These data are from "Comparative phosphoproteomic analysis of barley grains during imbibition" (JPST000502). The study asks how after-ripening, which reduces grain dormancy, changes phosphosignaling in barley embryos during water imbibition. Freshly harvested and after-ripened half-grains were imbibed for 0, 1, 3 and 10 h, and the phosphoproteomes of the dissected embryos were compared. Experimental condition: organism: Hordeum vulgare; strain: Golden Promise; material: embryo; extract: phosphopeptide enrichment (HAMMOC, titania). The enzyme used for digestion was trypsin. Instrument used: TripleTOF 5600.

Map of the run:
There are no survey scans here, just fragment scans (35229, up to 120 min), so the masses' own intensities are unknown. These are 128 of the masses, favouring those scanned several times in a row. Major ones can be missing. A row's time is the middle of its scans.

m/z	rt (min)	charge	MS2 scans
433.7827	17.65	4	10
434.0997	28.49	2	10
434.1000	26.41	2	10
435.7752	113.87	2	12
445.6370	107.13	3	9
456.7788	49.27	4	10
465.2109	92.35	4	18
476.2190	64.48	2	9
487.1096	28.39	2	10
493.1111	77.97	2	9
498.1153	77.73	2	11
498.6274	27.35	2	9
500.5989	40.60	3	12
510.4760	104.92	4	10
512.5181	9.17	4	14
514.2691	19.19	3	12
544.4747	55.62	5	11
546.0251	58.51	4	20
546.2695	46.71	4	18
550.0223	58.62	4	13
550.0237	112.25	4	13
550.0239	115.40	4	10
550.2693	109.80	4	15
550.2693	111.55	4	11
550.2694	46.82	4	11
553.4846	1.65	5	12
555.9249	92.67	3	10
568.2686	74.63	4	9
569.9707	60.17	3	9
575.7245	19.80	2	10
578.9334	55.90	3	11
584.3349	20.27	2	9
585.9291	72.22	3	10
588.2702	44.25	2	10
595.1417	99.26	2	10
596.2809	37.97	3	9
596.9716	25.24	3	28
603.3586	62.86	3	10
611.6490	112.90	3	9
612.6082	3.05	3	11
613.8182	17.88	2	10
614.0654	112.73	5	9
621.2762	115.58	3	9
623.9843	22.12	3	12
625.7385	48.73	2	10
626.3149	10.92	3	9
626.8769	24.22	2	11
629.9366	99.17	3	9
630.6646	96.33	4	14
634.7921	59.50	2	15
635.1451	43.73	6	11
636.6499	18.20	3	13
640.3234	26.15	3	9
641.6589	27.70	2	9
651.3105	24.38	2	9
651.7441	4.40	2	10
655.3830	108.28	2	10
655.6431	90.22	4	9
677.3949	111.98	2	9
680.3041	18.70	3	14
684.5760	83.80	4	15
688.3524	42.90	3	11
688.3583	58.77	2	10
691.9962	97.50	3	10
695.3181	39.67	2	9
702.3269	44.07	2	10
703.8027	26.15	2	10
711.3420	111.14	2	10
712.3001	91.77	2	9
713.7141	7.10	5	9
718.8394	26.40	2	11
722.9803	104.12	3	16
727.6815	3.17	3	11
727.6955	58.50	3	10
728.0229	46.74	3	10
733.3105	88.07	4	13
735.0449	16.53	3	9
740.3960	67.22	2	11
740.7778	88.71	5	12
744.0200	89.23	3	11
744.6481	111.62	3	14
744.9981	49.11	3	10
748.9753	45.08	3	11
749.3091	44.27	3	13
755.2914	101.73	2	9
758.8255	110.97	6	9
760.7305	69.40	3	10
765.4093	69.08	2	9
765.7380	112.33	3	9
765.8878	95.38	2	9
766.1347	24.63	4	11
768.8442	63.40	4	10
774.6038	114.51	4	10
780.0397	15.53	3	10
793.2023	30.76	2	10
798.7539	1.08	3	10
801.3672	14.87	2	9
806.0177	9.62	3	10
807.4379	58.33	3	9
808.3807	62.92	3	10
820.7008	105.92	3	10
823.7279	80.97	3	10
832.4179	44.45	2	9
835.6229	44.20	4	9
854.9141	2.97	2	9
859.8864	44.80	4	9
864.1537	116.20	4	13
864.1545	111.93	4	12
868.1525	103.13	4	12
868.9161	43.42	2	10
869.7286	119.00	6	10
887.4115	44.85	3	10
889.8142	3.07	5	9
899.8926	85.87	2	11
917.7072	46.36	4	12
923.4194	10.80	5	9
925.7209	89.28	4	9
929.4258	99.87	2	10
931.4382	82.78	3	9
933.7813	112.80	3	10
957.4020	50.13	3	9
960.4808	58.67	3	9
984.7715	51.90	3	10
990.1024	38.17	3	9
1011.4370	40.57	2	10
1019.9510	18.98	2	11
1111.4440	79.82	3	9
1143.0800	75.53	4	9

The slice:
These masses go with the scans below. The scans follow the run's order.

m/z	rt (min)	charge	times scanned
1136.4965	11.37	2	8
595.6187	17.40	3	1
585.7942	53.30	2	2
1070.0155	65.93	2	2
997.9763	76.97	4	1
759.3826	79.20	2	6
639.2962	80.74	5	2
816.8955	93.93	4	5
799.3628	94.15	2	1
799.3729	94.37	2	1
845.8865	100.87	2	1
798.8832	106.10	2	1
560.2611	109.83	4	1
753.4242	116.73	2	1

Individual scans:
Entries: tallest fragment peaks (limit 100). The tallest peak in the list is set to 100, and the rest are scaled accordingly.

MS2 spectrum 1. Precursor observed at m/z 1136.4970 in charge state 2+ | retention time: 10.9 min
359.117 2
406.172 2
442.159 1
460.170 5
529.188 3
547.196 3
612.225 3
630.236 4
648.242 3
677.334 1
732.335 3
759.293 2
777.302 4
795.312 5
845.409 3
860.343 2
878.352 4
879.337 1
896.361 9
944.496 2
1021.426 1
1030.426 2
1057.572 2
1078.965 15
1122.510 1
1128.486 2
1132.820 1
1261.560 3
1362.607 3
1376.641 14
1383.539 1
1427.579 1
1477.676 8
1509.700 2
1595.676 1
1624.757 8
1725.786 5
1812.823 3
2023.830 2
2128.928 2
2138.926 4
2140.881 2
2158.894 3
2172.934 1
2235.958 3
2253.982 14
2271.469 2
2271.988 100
Top candidate: none found

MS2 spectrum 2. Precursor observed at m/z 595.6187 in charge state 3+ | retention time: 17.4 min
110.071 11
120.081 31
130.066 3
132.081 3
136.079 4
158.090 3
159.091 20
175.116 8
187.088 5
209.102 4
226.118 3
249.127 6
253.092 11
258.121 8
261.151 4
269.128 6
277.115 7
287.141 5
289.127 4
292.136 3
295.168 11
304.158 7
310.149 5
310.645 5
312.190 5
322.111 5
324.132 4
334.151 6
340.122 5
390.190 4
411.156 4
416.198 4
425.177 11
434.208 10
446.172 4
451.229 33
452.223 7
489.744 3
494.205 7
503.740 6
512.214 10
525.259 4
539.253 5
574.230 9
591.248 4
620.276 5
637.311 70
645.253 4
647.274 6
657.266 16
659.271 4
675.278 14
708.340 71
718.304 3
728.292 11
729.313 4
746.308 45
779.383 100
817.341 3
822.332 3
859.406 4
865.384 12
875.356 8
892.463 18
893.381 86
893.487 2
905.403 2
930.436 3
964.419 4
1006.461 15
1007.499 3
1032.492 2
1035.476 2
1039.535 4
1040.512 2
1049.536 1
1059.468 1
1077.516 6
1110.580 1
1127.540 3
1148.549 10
Top candidate: TAHDSYAFLAAWFER
How sure: 0.99
Could also be: n/a
Assignments: 175.116 [y1]; 304.158 [y2]; 451.229 [y3]; 226.118 [y3^2]; 637.311 [y4]; 708.340 [y5]; 779.383 [y6]; 390.190 [y6^2]; 892.463 [y7]; 1039.535 [y8]; 1110.580 [y9]; 310.149 [b3]; 425.177 [b4]; 512.214 [b5]; 675.278 [b6]; 746.308 [b7]; 893.381 [b8]; 1006.461 [b9]; 503.740 [b9^2]; 1077.516 [b10]; 539.253 [b10^2]; 1148.549 [b11]; 158.090 [y1-17]; 434.208 [y3-17]; 620.276 [y4-17]; 310.645 [y4-17^2]; 292.136 [b3-18]; 494.205 [b5-18]; 657.266 [b6-18]; 728.292 [b7-18]; 875.356 [b8-18]; 647.274 [a6]; 865.384 [a8]; 209.102 [int AH]; 253.092 [int HD]; 258.121 [int AW]; 277.115 [int FE]; 322.111 [int HDS-18]; 324.132 [int AHD]; 340.122 [int HDS]; 110.071 [imm. H]; 120.081 [imm. F]; 136.079 [imm. Y]; 159.091 [imm. W]

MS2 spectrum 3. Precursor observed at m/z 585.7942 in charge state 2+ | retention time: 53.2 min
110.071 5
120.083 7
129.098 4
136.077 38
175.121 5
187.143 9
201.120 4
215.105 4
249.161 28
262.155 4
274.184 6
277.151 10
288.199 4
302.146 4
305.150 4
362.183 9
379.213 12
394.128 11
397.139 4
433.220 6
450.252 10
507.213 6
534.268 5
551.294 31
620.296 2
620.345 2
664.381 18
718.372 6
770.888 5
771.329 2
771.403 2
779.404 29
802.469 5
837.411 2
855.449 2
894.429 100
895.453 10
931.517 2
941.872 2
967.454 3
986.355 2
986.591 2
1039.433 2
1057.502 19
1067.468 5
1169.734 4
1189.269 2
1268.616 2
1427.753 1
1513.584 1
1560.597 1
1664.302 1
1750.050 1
Top candidate: LYDDLTAGFR
How sure: 0.99
Could also be: n/a
Assignments: 175.121 [y1]; 379.213 [y3]; 450.252 [y4]; 551.294 [y5]; 664.381 [y6]; 779.404 [y7]; 894.429 [y8]; 1057.502 [y9]; 277.151 [b2]; 507.213 [b4]; 620.296 [b5]; 362.183 [y3-17]; 433.220 [y4-17]; 534.268 [y5-17]; 249.161 [a2]; 394.128 [int YDD]; 120.083 [imm. F]; 136.077 [imm. Y]

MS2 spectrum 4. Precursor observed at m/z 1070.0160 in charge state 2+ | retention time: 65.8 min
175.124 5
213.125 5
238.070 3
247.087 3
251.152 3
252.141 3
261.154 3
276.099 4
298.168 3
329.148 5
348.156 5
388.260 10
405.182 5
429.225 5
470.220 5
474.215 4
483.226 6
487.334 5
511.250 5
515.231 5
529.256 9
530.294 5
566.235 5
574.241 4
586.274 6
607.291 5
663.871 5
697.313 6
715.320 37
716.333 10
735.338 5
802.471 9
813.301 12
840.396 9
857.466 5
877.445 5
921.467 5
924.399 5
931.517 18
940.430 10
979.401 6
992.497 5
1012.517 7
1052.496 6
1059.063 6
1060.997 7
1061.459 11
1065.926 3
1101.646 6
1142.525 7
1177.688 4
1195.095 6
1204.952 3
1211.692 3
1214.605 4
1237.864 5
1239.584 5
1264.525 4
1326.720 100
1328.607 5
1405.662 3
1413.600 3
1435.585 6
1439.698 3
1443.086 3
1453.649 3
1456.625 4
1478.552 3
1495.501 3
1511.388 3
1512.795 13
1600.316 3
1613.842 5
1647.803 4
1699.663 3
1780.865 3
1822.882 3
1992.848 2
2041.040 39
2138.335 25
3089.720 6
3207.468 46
Top candidate: LSSAS(ph)TGEPQAVESLDVAAVK
How sure: 0.80
Could also be: LSS(ph)ASTGEPQAVESLDVAAVK 0.10; LS(ph)SASTGEPQAVESLDVAAVK 0.05
The doubt is over which residue is modified.
Assignments for the first candidate: 388.260 [y4]; 487.334 [y5]; 802.471 [y8]; 931.517 [y9]; 1326.720 [y13]; 663.871 [y13^2]; 1512.795 [y15]; 1613.842 [y16]; 1780.865 [y17]; 813.301 [b8]; 877.445 [y18-98^2]; 529.256 [b6-98]; 715.320 [b8-98]; 940.430 [b10-98]; 1239.584 [b13-98]; 1439.698 [b15-98]; 1060.997 [parent-18^2]

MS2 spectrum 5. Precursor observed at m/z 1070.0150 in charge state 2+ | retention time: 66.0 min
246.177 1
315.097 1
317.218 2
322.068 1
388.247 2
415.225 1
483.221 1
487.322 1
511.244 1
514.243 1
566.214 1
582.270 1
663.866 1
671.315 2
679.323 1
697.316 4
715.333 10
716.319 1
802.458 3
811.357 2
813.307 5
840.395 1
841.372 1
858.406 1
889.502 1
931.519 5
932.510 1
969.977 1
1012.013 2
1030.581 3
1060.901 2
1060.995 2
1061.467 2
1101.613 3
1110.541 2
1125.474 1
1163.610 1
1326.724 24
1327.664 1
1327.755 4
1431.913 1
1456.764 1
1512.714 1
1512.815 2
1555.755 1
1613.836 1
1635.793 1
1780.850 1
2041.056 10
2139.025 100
Top candidate: LSSAS(ph)TGEPQAVESLDVAAVK
How sure: 0.65
Could also be: LSS(ph)ASTGEPQAVESLDVAAVK 0.15; LS(ph)SASTGEPQAVESLDVAAVK 0.10
The doubt is over which residue is modified.
Assignments for the first candidate: 246.177 [y2]; 317.218 [y3]; 487.322 [y5]; 802.458 [y8]; 931.519 [y9]; 1030.581 [y10]; 1101.613 [y11]; 1326.724 [y13]; 663.866 [y13^2]; 1512.815 [y15]; 1613.836 [y16]; 1780.850 [y17]; 813.307 [b8]; 715.333 [b8-98]; 1110.541 [b12-98]; 1060.995 [parent-18^2]; 2139.025 [parent]

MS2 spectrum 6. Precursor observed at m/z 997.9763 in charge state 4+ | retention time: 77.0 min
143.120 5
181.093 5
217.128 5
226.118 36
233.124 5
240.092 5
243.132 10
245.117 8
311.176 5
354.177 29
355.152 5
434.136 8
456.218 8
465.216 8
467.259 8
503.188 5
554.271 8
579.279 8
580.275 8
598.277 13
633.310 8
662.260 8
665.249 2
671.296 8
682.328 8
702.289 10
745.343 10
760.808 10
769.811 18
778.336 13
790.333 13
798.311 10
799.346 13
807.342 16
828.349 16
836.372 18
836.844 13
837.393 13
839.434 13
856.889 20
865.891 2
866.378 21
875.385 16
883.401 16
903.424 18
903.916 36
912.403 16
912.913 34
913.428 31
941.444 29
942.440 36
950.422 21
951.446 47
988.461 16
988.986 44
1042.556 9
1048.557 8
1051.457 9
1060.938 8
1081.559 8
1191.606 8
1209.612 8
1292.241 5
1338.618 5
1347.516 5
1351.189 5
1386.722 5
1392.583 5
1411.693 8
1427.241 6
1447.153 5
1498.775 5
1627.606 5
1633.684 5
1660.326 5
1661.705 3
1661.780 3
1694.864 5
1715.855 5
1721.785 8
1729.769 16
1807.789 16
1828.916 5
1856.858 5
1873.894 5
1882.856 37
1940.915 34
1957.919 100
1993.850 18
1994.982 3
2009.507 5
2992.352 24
Top candidate: no confident match

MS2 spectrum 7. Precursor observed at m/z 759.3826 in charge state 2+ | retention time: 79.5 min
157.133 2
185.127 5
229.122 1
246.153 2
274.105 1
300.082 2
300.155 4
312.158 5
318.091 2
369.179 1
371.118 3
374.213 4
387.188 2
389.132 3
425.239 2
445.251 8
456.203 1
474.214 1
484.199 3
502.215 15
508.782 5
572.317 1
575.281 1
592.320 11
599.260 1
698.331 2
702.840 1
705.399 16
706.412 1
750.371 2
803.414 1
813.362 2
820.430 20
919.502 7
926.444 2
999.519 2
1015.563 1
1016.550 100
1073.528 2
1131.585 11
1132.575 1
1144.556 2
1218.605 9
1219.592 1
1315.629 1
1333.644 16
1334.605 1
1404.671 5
Top candidate: IADSDPVDLFAQAR
How sure: 0.99
Could also be: n/a
Assignments: 246.153 [y2]; 374.213 [y3]; 445.251 [y4]; 592.320 [y5]; 705.399 [y6]; 820.430 [y7]; 919.502 [y8]; 1016.550 [y9]; 508.782 [y9^2]; 1131.585 [y10]; 1218.605 [y11]; 1333.644 [y12]; 1404.671 [y13]; 702.840 [y13^2]; 185.127 [b2]; 300.155 [b3]; 387.188 [b4]; 502.215 [b5]; 599.260 [b6]; 698.331 [b7]; 813.362 [b8]; 926.444 [b9]; 1073.528 [b10]; 1144.556 [b11]; 803.414 [y7-17]; 999.519 [y9-17]; 1315.629 [y12-18]; 369.179 [b4-18]; 484.199 [b5-18]; 157.133 [a2]; 750.371 [parent-18^2]; 274.105 [int ADS]; 300.082 [int DSD-18]; 312.158 [int DPV]; 318.091 [int DSD]; 389.132 [int ADSD]; 425.239 [int PVDL]

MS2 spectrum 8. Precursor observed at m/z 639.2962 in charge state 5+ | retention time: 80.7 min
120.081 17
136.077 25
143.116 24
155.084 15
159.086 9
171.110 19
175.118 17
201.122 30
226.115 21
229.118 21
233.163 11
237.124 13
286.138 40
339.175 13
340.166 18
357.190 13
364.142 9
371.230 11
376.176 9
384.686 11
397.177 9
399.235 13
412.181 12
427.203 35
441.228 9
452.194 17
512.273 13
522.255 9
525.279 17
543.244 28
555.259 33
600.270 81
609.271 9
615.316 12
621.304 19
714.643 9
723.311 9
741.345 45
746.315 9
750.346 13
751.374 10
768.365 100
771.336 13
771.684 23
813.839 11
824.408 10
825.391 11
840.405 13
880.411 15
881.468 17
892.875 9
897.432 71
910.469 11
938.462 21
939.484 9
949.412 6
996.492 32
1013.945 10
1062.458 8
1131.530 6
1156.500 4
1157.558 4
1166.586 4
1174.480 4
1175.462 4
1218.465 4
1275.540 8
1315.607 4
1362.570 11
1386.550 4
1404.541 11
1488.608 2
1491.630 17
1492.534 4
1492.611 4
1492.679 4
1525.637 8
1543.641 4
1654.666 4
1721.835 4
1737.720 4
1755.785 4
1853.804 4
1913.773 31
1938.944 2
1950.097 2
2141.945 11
Top candidate: GGNKGEGPAIGIDLGTTYSC(gsh)VGVWQHDR
How sure: 0.90
Could also be: n/a
Assignments: 175.118 [y1]; 427.203 [y3]; 555.259 [y4]; 741.345 [y5]; 840.405 [y6]; 897.432 [y7]; 996.492 [y8]; 1491.630 [y10]; 746.315 [y10^2]; 1654.666 [y11]; 1913.773 [y14]; 1013.945 [y15^2]; 714.643 [y16^3]; 1156.500 [y18^2]; 771.336 [y18^3]; 357.190 [b4]; 543.244 [b6]; 600.270 [b7]; 768.365 [b9]; 384.686 [b9^2]; 441.228 [b10^2]; 938.462 [b11]; 1166.586 [b13]; 880.411 [y7-17]; 1386.550 [y9-18]; 1737.720 [y12-18]; 1062.458 [y16-18^2]; 339.175 [b4-18]; 340.166 [b4-17]; 397.177 [b5-17]; 750.346 [b9-18]; 376.176 [b9-17^2]; 910.469 [a11]; 201.122 [int ID-28]; 229.118 [int ID]; 286.138 [int GID]; 136.077 [imm. Y]

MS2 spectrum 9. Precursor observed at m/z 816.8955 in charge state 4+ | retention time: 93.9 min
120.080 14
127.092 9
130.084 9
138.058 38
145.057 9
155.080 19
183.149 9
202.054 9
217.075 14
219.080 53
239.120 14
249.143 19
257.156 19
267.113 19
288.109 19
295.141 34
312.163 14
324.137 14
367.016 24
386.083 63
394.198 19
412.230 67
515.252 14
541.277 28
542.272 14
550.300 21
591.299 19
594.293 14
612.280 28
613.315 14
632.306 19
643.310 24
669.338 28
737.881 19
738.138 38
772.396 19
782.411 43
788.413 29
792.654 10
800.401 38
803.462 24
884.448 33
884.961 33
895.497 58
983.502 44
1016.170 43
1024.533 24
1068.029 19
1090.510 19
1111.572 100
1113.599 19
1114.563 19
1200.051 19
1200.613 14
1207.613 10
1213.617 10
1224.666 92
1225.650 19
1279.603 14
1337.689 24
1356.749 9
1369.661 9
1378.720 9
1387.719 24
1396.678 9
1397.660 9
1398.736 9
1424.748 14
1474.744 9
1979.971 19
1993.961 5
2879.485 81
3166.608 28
Top candidate: AM(ox)S(ph)PQVRPPAGPPDVGSHYLSELLQEHQK
How sure: 0.98
Could also be: n/a
Assignments: 412.230 [y3]; 541.277 [y4]; 669.338 [y5]; 782.411 [y6]; 895.497 [y7]; 1024.533 [y8]; 1111.572 [y9]; 1224.666 [y10]; 1387.719 [y11]; 884.448 [y15^2]; 1979.971 [y17]; 800.401 [y22^3]; 2879.485 [y26]; 1016.170 [y27^3]; 219.080 [b2]; 386.083 [b3]; 130.084 [y1-17]; 1207.613 [y10-17]; 1474.744 [y27-98^2]; 155.080 [b2-64]; 612.280 [b6-98]; 594.293 [b12-98^2]

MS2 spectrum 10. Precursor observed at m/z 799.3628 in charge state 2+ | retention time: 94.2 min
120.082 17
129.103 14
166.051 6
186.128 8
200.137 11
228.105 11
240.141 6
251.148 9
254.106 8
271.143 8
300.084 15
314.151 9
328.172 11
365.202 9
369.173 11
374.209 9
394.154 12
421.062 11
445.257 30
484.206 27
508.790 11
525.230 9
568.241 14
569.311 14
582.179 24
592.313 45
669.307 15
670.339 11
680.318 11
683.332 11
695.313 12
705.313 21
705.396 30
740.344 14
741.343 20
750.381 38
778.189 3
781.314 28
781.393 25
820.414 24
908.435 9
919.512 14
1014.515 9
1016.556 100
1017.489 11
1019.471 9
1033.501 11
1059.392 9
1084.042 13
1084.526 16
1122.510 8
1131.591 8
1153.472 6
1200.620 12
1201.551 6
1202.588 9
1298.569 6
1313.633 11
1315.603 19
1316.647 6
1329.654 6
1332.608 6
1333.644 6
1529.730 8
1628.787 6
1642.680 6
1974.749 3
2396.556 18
Compared with scan 7, the neutral mass is about 79.96 Da heavier. Recurring here: that scan's y3, y4, y5, y6, y7, y8, y9 and y10. Shifted by that mass: scan 7's b5 to 582.179, b10 to 1153.472, y11 to 1298.569.
Top candidate: IADS(ph)DPVDLFAQAR
How sure: 0.99
Could also be: n/a
Assignments: 374.209 [y3]; 445.257 [y4]; 592.313 [y5]; 705.396 [y6]; 820.414 [y7]; 919.512 [y8]; 1016.556 [y9]; 1131.591 [y10]; 1298.569 [y11]; 582.179 [b5]; 1153.472 [b10]; 1200.620 [y11-98]; 1315.603 [y12-98]; 369.173 [b4-98]; 484.206 [b5-98]; 680.318 [b7-98]; 908.435 [b9-98]; 750.381 [parent-98^2]; 120.082 [imm. F]

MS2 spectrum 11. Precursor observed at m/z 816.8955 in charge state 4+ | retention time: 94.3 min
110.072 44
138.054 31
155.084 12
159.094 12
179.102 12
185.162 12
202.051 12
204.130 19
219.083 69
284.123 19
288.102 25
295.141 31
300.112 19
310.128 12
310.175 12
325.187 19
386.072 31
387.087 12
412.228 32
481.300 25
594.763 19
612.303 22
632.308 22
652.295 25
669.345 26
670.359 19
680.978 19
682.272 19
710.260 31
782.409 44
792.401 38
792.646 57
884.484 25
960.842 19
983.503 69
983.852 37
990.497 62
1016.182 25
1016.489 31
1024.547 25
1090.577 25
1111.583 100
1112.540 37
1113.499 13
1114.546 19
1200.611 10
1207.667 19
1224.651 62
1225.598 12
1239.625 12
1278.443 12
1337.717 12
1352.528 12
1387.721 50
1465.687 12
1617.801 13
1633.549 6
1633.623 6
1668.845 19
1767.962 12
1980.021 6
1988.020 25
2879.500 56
The same precursor as scan 9 and at about the same time. The peaks in common include that scan's y3, y6, y8, y9, y10, y11, y26 and y27^3.
Top candidate: AM(ox)S(ph)PQVRPPAGPPDVGSHYLSELLQEHQK
How sure: 0.90
Could also be: n/a
Assignments: 412.228 [y3]; 782.409 [y6]; 1024.547 [y8]; 1111.583 [y9]; 1224.651 [y10]; 1387.721 [y11]; 1668.845 [y14]; 1980.021 [y17]; 990.497 [y17^2]; 2879.500 [y26]; 1016.182 [y27^3]; 219.083 [b2]; 386.072 [b3]; 710.260 [b6]; 594.763 [b11^2]; 680.978 [b19^3]; 652.295 [y5-17]; 155.084 [b2-64]; 288.102 [b3-98]; 1113.499 [b10-18]; 792.401 [parent-98^4]; 325.187 [int PQV]; 110.072 [imm. H]; 792.646 [parent-98^4 isotope]

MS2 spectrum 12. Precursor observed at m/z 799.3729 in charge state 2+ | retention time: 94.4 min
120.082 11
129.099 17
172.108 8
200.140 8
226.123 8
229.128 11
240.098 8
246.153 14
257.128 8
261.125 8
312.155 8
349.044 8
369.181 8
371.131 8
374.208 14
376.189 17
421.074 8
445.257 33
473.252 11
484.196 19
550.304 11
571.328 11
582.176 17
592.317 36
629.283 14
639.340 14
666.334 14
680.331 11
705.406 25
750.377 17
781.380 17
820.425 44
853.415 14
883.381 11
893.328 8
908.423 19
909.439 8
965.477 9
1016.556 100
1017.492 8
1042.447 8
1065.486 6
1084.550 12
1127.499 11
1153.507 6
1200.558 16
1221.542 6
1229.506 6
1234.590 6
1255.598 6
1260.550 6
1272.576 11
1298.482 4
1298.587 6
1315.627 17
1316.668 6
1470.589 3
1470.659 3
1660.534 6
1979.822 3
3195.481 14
Same precursor as scan 10 and at about the same time. The peaks in common include scan 10's b5, y3, y4, y5, y6, y7, y9 and y11.
Top candidate: IADS(ph)DPVDLFAQAR
How sure: 0.90
Could also be: n/a
Assignments: 246.153 [y2]; 374.208 [y3]; 445.257 [y4]; 592.317 [y5]; 705.406 [y6]; 820.425 [y7]; 1016.556 [y9]; 1298.587 [y11]; 582.176 [b5]; 893.328 [b8]; 229.128 [y2-17]; 1315.627 [y12-98]; 369.181 [b4-98]; 484.196 [b5-98]; 680.331 [b7-98]; 908.423 [b9-98]; 750.377 [parent-98^2]; 312.155 [int DPV]; 376.189 [int DLF]; 120.082 [imm. F]

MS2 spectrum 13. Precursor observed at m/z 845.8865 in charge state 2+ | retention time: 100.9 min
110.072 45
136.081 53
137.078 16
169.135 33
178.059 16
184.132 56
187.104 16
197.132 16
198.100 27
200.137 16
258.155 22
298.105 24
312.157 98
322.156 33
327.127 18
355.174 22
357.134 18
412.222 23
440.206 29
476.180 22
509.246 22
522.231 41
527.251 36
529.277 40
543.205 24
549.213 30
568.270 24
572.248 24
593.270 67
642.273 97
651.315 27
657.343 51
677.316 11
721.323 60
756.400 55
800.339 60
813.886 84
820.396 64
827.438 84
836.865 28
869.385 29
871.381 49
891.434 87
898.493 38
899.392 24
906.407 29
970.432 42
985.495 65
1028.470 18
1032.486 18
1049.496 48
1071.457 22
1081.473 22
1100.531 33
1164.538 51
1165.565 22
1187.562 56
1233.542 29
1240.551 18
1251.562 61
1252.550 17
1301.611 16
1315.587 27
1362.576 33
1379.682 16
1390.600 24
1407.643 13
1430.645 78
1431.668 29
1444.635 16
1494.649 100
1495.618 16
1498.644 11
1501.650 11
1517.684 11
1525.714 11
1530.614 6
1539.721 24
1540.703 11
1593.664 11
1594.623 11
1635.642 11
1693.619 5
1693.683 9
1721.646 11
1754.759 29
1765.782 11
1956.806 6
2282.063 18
Top candidate: PVDQSDSAAVQAAEM(ox)R
How sure: 0.99
Could also be: n/a
Assignments: 322.156 [y2]; 522.231 [y4]; 593.270 [y5]; 721.323 [y6]; 820.396 [y7]; 891.434 [y8]; 1049.496 [y10]; 1164.538 [y11]; 1251.562 [y12]; 1494.649 [y14]; 197.132 [b2]; 312.157 [b3]; 440.206 [b4]; 527.251 [b5]; 642.273 [b6]; 800.339 [b8]; 871.381 [b9]; 970.432 [b10]; 258.155 [y2-64]; 756.400 [y7-64]; 827.438 [y8-64]; 1032.486 [y10-17]; 1100.531 [y11-64]; 1187.562 [y12-64]; 1233.542 [y12-18]; 1362.576 [y13-17]; 1430.645 [y14-64]; 1081.473 [b11-17]; 1498.644 [b15-18]; 169.135 [a2]; 412.222 [a4]; 813.886 [parent-64^2]

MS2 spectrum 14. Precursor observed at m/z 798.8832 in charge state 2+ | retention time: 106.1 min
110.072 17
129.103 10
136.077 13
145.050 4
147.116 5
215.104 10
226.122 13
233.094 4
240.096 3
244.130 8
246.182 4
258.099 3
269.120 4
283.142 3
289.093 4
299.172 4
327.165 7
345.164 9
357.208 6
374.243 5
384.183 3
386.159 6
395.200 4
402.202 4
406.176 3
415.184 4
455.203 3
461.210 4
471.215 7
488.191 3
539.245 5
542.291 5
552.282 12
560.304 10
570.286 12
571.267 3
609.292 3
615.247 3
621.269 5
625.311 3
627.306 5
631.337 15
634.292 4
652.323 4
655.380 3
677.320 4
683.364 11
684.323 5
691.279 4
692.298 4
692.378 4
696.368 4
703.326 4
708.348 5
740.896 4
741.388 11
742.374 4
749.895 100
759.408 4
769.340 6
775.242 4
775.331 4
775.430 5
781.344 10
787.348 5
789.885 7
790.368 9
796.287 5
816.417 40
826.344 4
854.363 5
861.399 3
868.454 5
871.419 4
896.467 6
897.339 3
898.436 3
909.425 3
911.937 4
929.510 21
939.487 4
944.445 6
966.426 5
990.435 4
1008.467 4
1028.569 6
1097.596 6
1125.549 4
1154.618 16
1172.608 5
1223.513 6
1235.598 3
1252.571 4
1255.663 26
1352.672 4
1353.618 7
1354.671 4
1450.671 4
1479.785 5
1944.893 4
Top candidate: DKTGS(ph)VLGQAGEQVK
How sure: 0.98
Could also be: n/a
Assignments: 147.116 [y1]; 246.182 [y2]; 374.243 [y3]; 560.304 [y5]; 631.337 [y6]; 759.408 [y7]; 816.417 [y8]; 929.510 [y9]; 1028.569 [y10]; 1252.571 [y12]; 1353.618 [y13]; 677.320 [y13^2]; 244.130 [b2]; 402.202 [b4]; 781.344 [b7]; 966.426 [b9]; 1223.513 [b12]; 1450.671 [b14]; 129.103 [y1-18]; 357.208 [y3-17]; 542.291 [y5-18]; 741.388 [y7-18]; 742.374 [y7-17]; 1097.596 [y11-98]; 1154.618 [y12-98]; 1255.663 [y13-98]; 692.378 [y14-98^2]; 226.122 [b2-18]; 327.165 [b3-18]; 384.183 [b4-18]; 471.215 [b5-98]; 570.286 [b6-98]; 683.364 [b7-98]; 868.454 [b9-98]; 939.487 [b10-98]; 539.245 [b11-17^2]; 1125.549 [b12-98]; 627.306 [b13-98^2]; 1352.672 [b14-98]; 749.895 [parent-98^2]; 789.885 [parent-18^2]; 790.368 [parent-17^2]; 299.172 [int LGQ]

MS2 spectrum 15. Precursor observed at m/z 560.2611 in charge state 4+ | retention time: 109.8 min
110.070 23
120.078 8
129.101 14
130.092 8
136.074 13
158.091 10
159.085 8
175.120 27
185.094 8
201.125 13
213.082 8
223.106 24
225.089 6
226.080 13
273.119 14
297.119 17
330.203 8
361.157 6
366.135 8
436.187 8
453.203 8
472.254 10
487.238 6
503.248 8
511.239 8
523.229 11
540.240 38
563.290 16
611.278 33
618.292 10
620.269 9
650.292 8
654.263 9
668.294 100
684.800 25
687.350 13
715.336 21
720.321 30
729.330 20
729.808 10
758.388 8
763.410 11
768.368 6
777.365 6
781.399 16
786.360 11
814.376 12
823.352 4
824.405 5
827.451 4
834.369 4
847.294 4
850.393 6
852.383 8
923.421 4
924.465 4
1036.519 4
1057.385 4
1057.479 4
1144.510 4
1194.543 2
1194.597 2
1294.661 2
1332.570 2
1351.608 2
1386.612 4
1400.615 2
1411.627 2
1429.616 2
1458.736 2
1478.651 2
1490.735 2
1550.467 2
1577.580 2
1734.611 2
Top candidate: ENAGYHSLRDNEAIGASYDR
How sure: 0.90
Could also be: n/a
Assignments: 175.120 [y1]; 453.203 [y3]; 540.240 [y4]; 611.278 [y5]; 668.294 [y6]; 781.399 [y7]; 1386.612 [b12]; 729.330 [b13^2]; 814.376 [b15^2]; 650.292 [b18^3]; 158.091 [y1-17]; 273.119 [y2-17]; 436.187 [y3-17]; 226.080 [b2-18]; 297.119 [b3-18]; 654.263 [b6-18]; 620.269 [b11-18^2]; 684.800 [b12-18^2]; 720.321 [b13-18^2]; 777.365 [b14-17^2]; 201.125 [int SL]; 472.254 [int SLRD]; 110.070 [imm. H]; 136.074 [imm. Y]

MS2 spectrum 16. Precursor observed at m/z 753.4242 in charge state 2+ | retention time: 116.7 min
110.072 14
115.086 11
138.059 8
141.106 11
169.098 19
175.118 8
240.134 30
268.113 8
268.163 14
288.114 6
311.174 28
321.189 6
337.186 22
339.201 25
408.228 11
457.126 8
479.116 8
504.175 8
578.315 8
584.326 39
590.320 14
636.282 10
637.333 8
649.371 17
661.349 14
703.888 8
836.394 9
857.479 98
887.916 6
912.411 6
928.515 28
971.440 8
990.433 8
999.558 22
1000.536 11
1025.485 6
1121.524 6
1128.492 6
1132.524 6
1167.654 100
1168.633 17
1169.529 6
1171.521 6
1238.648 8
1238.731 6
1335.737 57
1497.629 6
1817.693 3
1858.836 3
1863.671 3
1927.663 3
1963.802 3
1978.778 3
Top candidate: VAPAPAAAPVAAASSVR
How sure: 0.99
Could also be: n/a
Assignments: 175.118 [y1]; 590.320 [y6]; 857.479 [y9]; 928.515 [y10]; 999.558 [y11]; 1167.654 [y13]; 584.326 [y13^2]; 1335.737 [y15]; 703.888 [y16^2]; 268.163 [b3]; 339.201 [b4]; 649.371 [b8]; 321.189 [b4-18]; 169.098 [int AP]; 240.134 [int APA]; 337.186 [int APAP]

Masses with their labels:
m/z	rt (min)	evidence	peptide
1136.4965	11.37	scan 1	no label
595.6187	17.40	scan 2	TAHDSYAFLAAWFER
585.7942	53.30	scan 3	LYDDLTAGFR
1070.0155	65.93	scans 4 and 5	LSSAS(ph)TGEPQAVESLDVAAVK (site uncertain)
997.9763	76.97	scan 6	no label
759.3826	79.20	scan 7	IADSDPVDLFAQAR
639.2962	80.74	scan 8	GGNKGEGPAIGIDLGTTYSC(gsh)VGVWQHDR
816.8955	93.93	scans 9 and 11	AM(ox)S(ph)PQVRPPAGPPDVGSHYLSELLQEHQK
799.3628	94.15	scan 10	IADS(ph)DPVDLFAQAR
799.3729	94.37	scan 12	IADS(ph)DPVDLFAQAR
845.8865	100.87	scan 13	PVDQSDSAAVQAAEM(ox)R
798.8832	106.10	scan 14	DKTGS(ph)VLGQAGEQVK
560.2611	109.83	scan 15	ENAGYHSLRDNEAIGASYDR
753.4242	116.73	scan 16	VAPAPAAAPVAAASSVR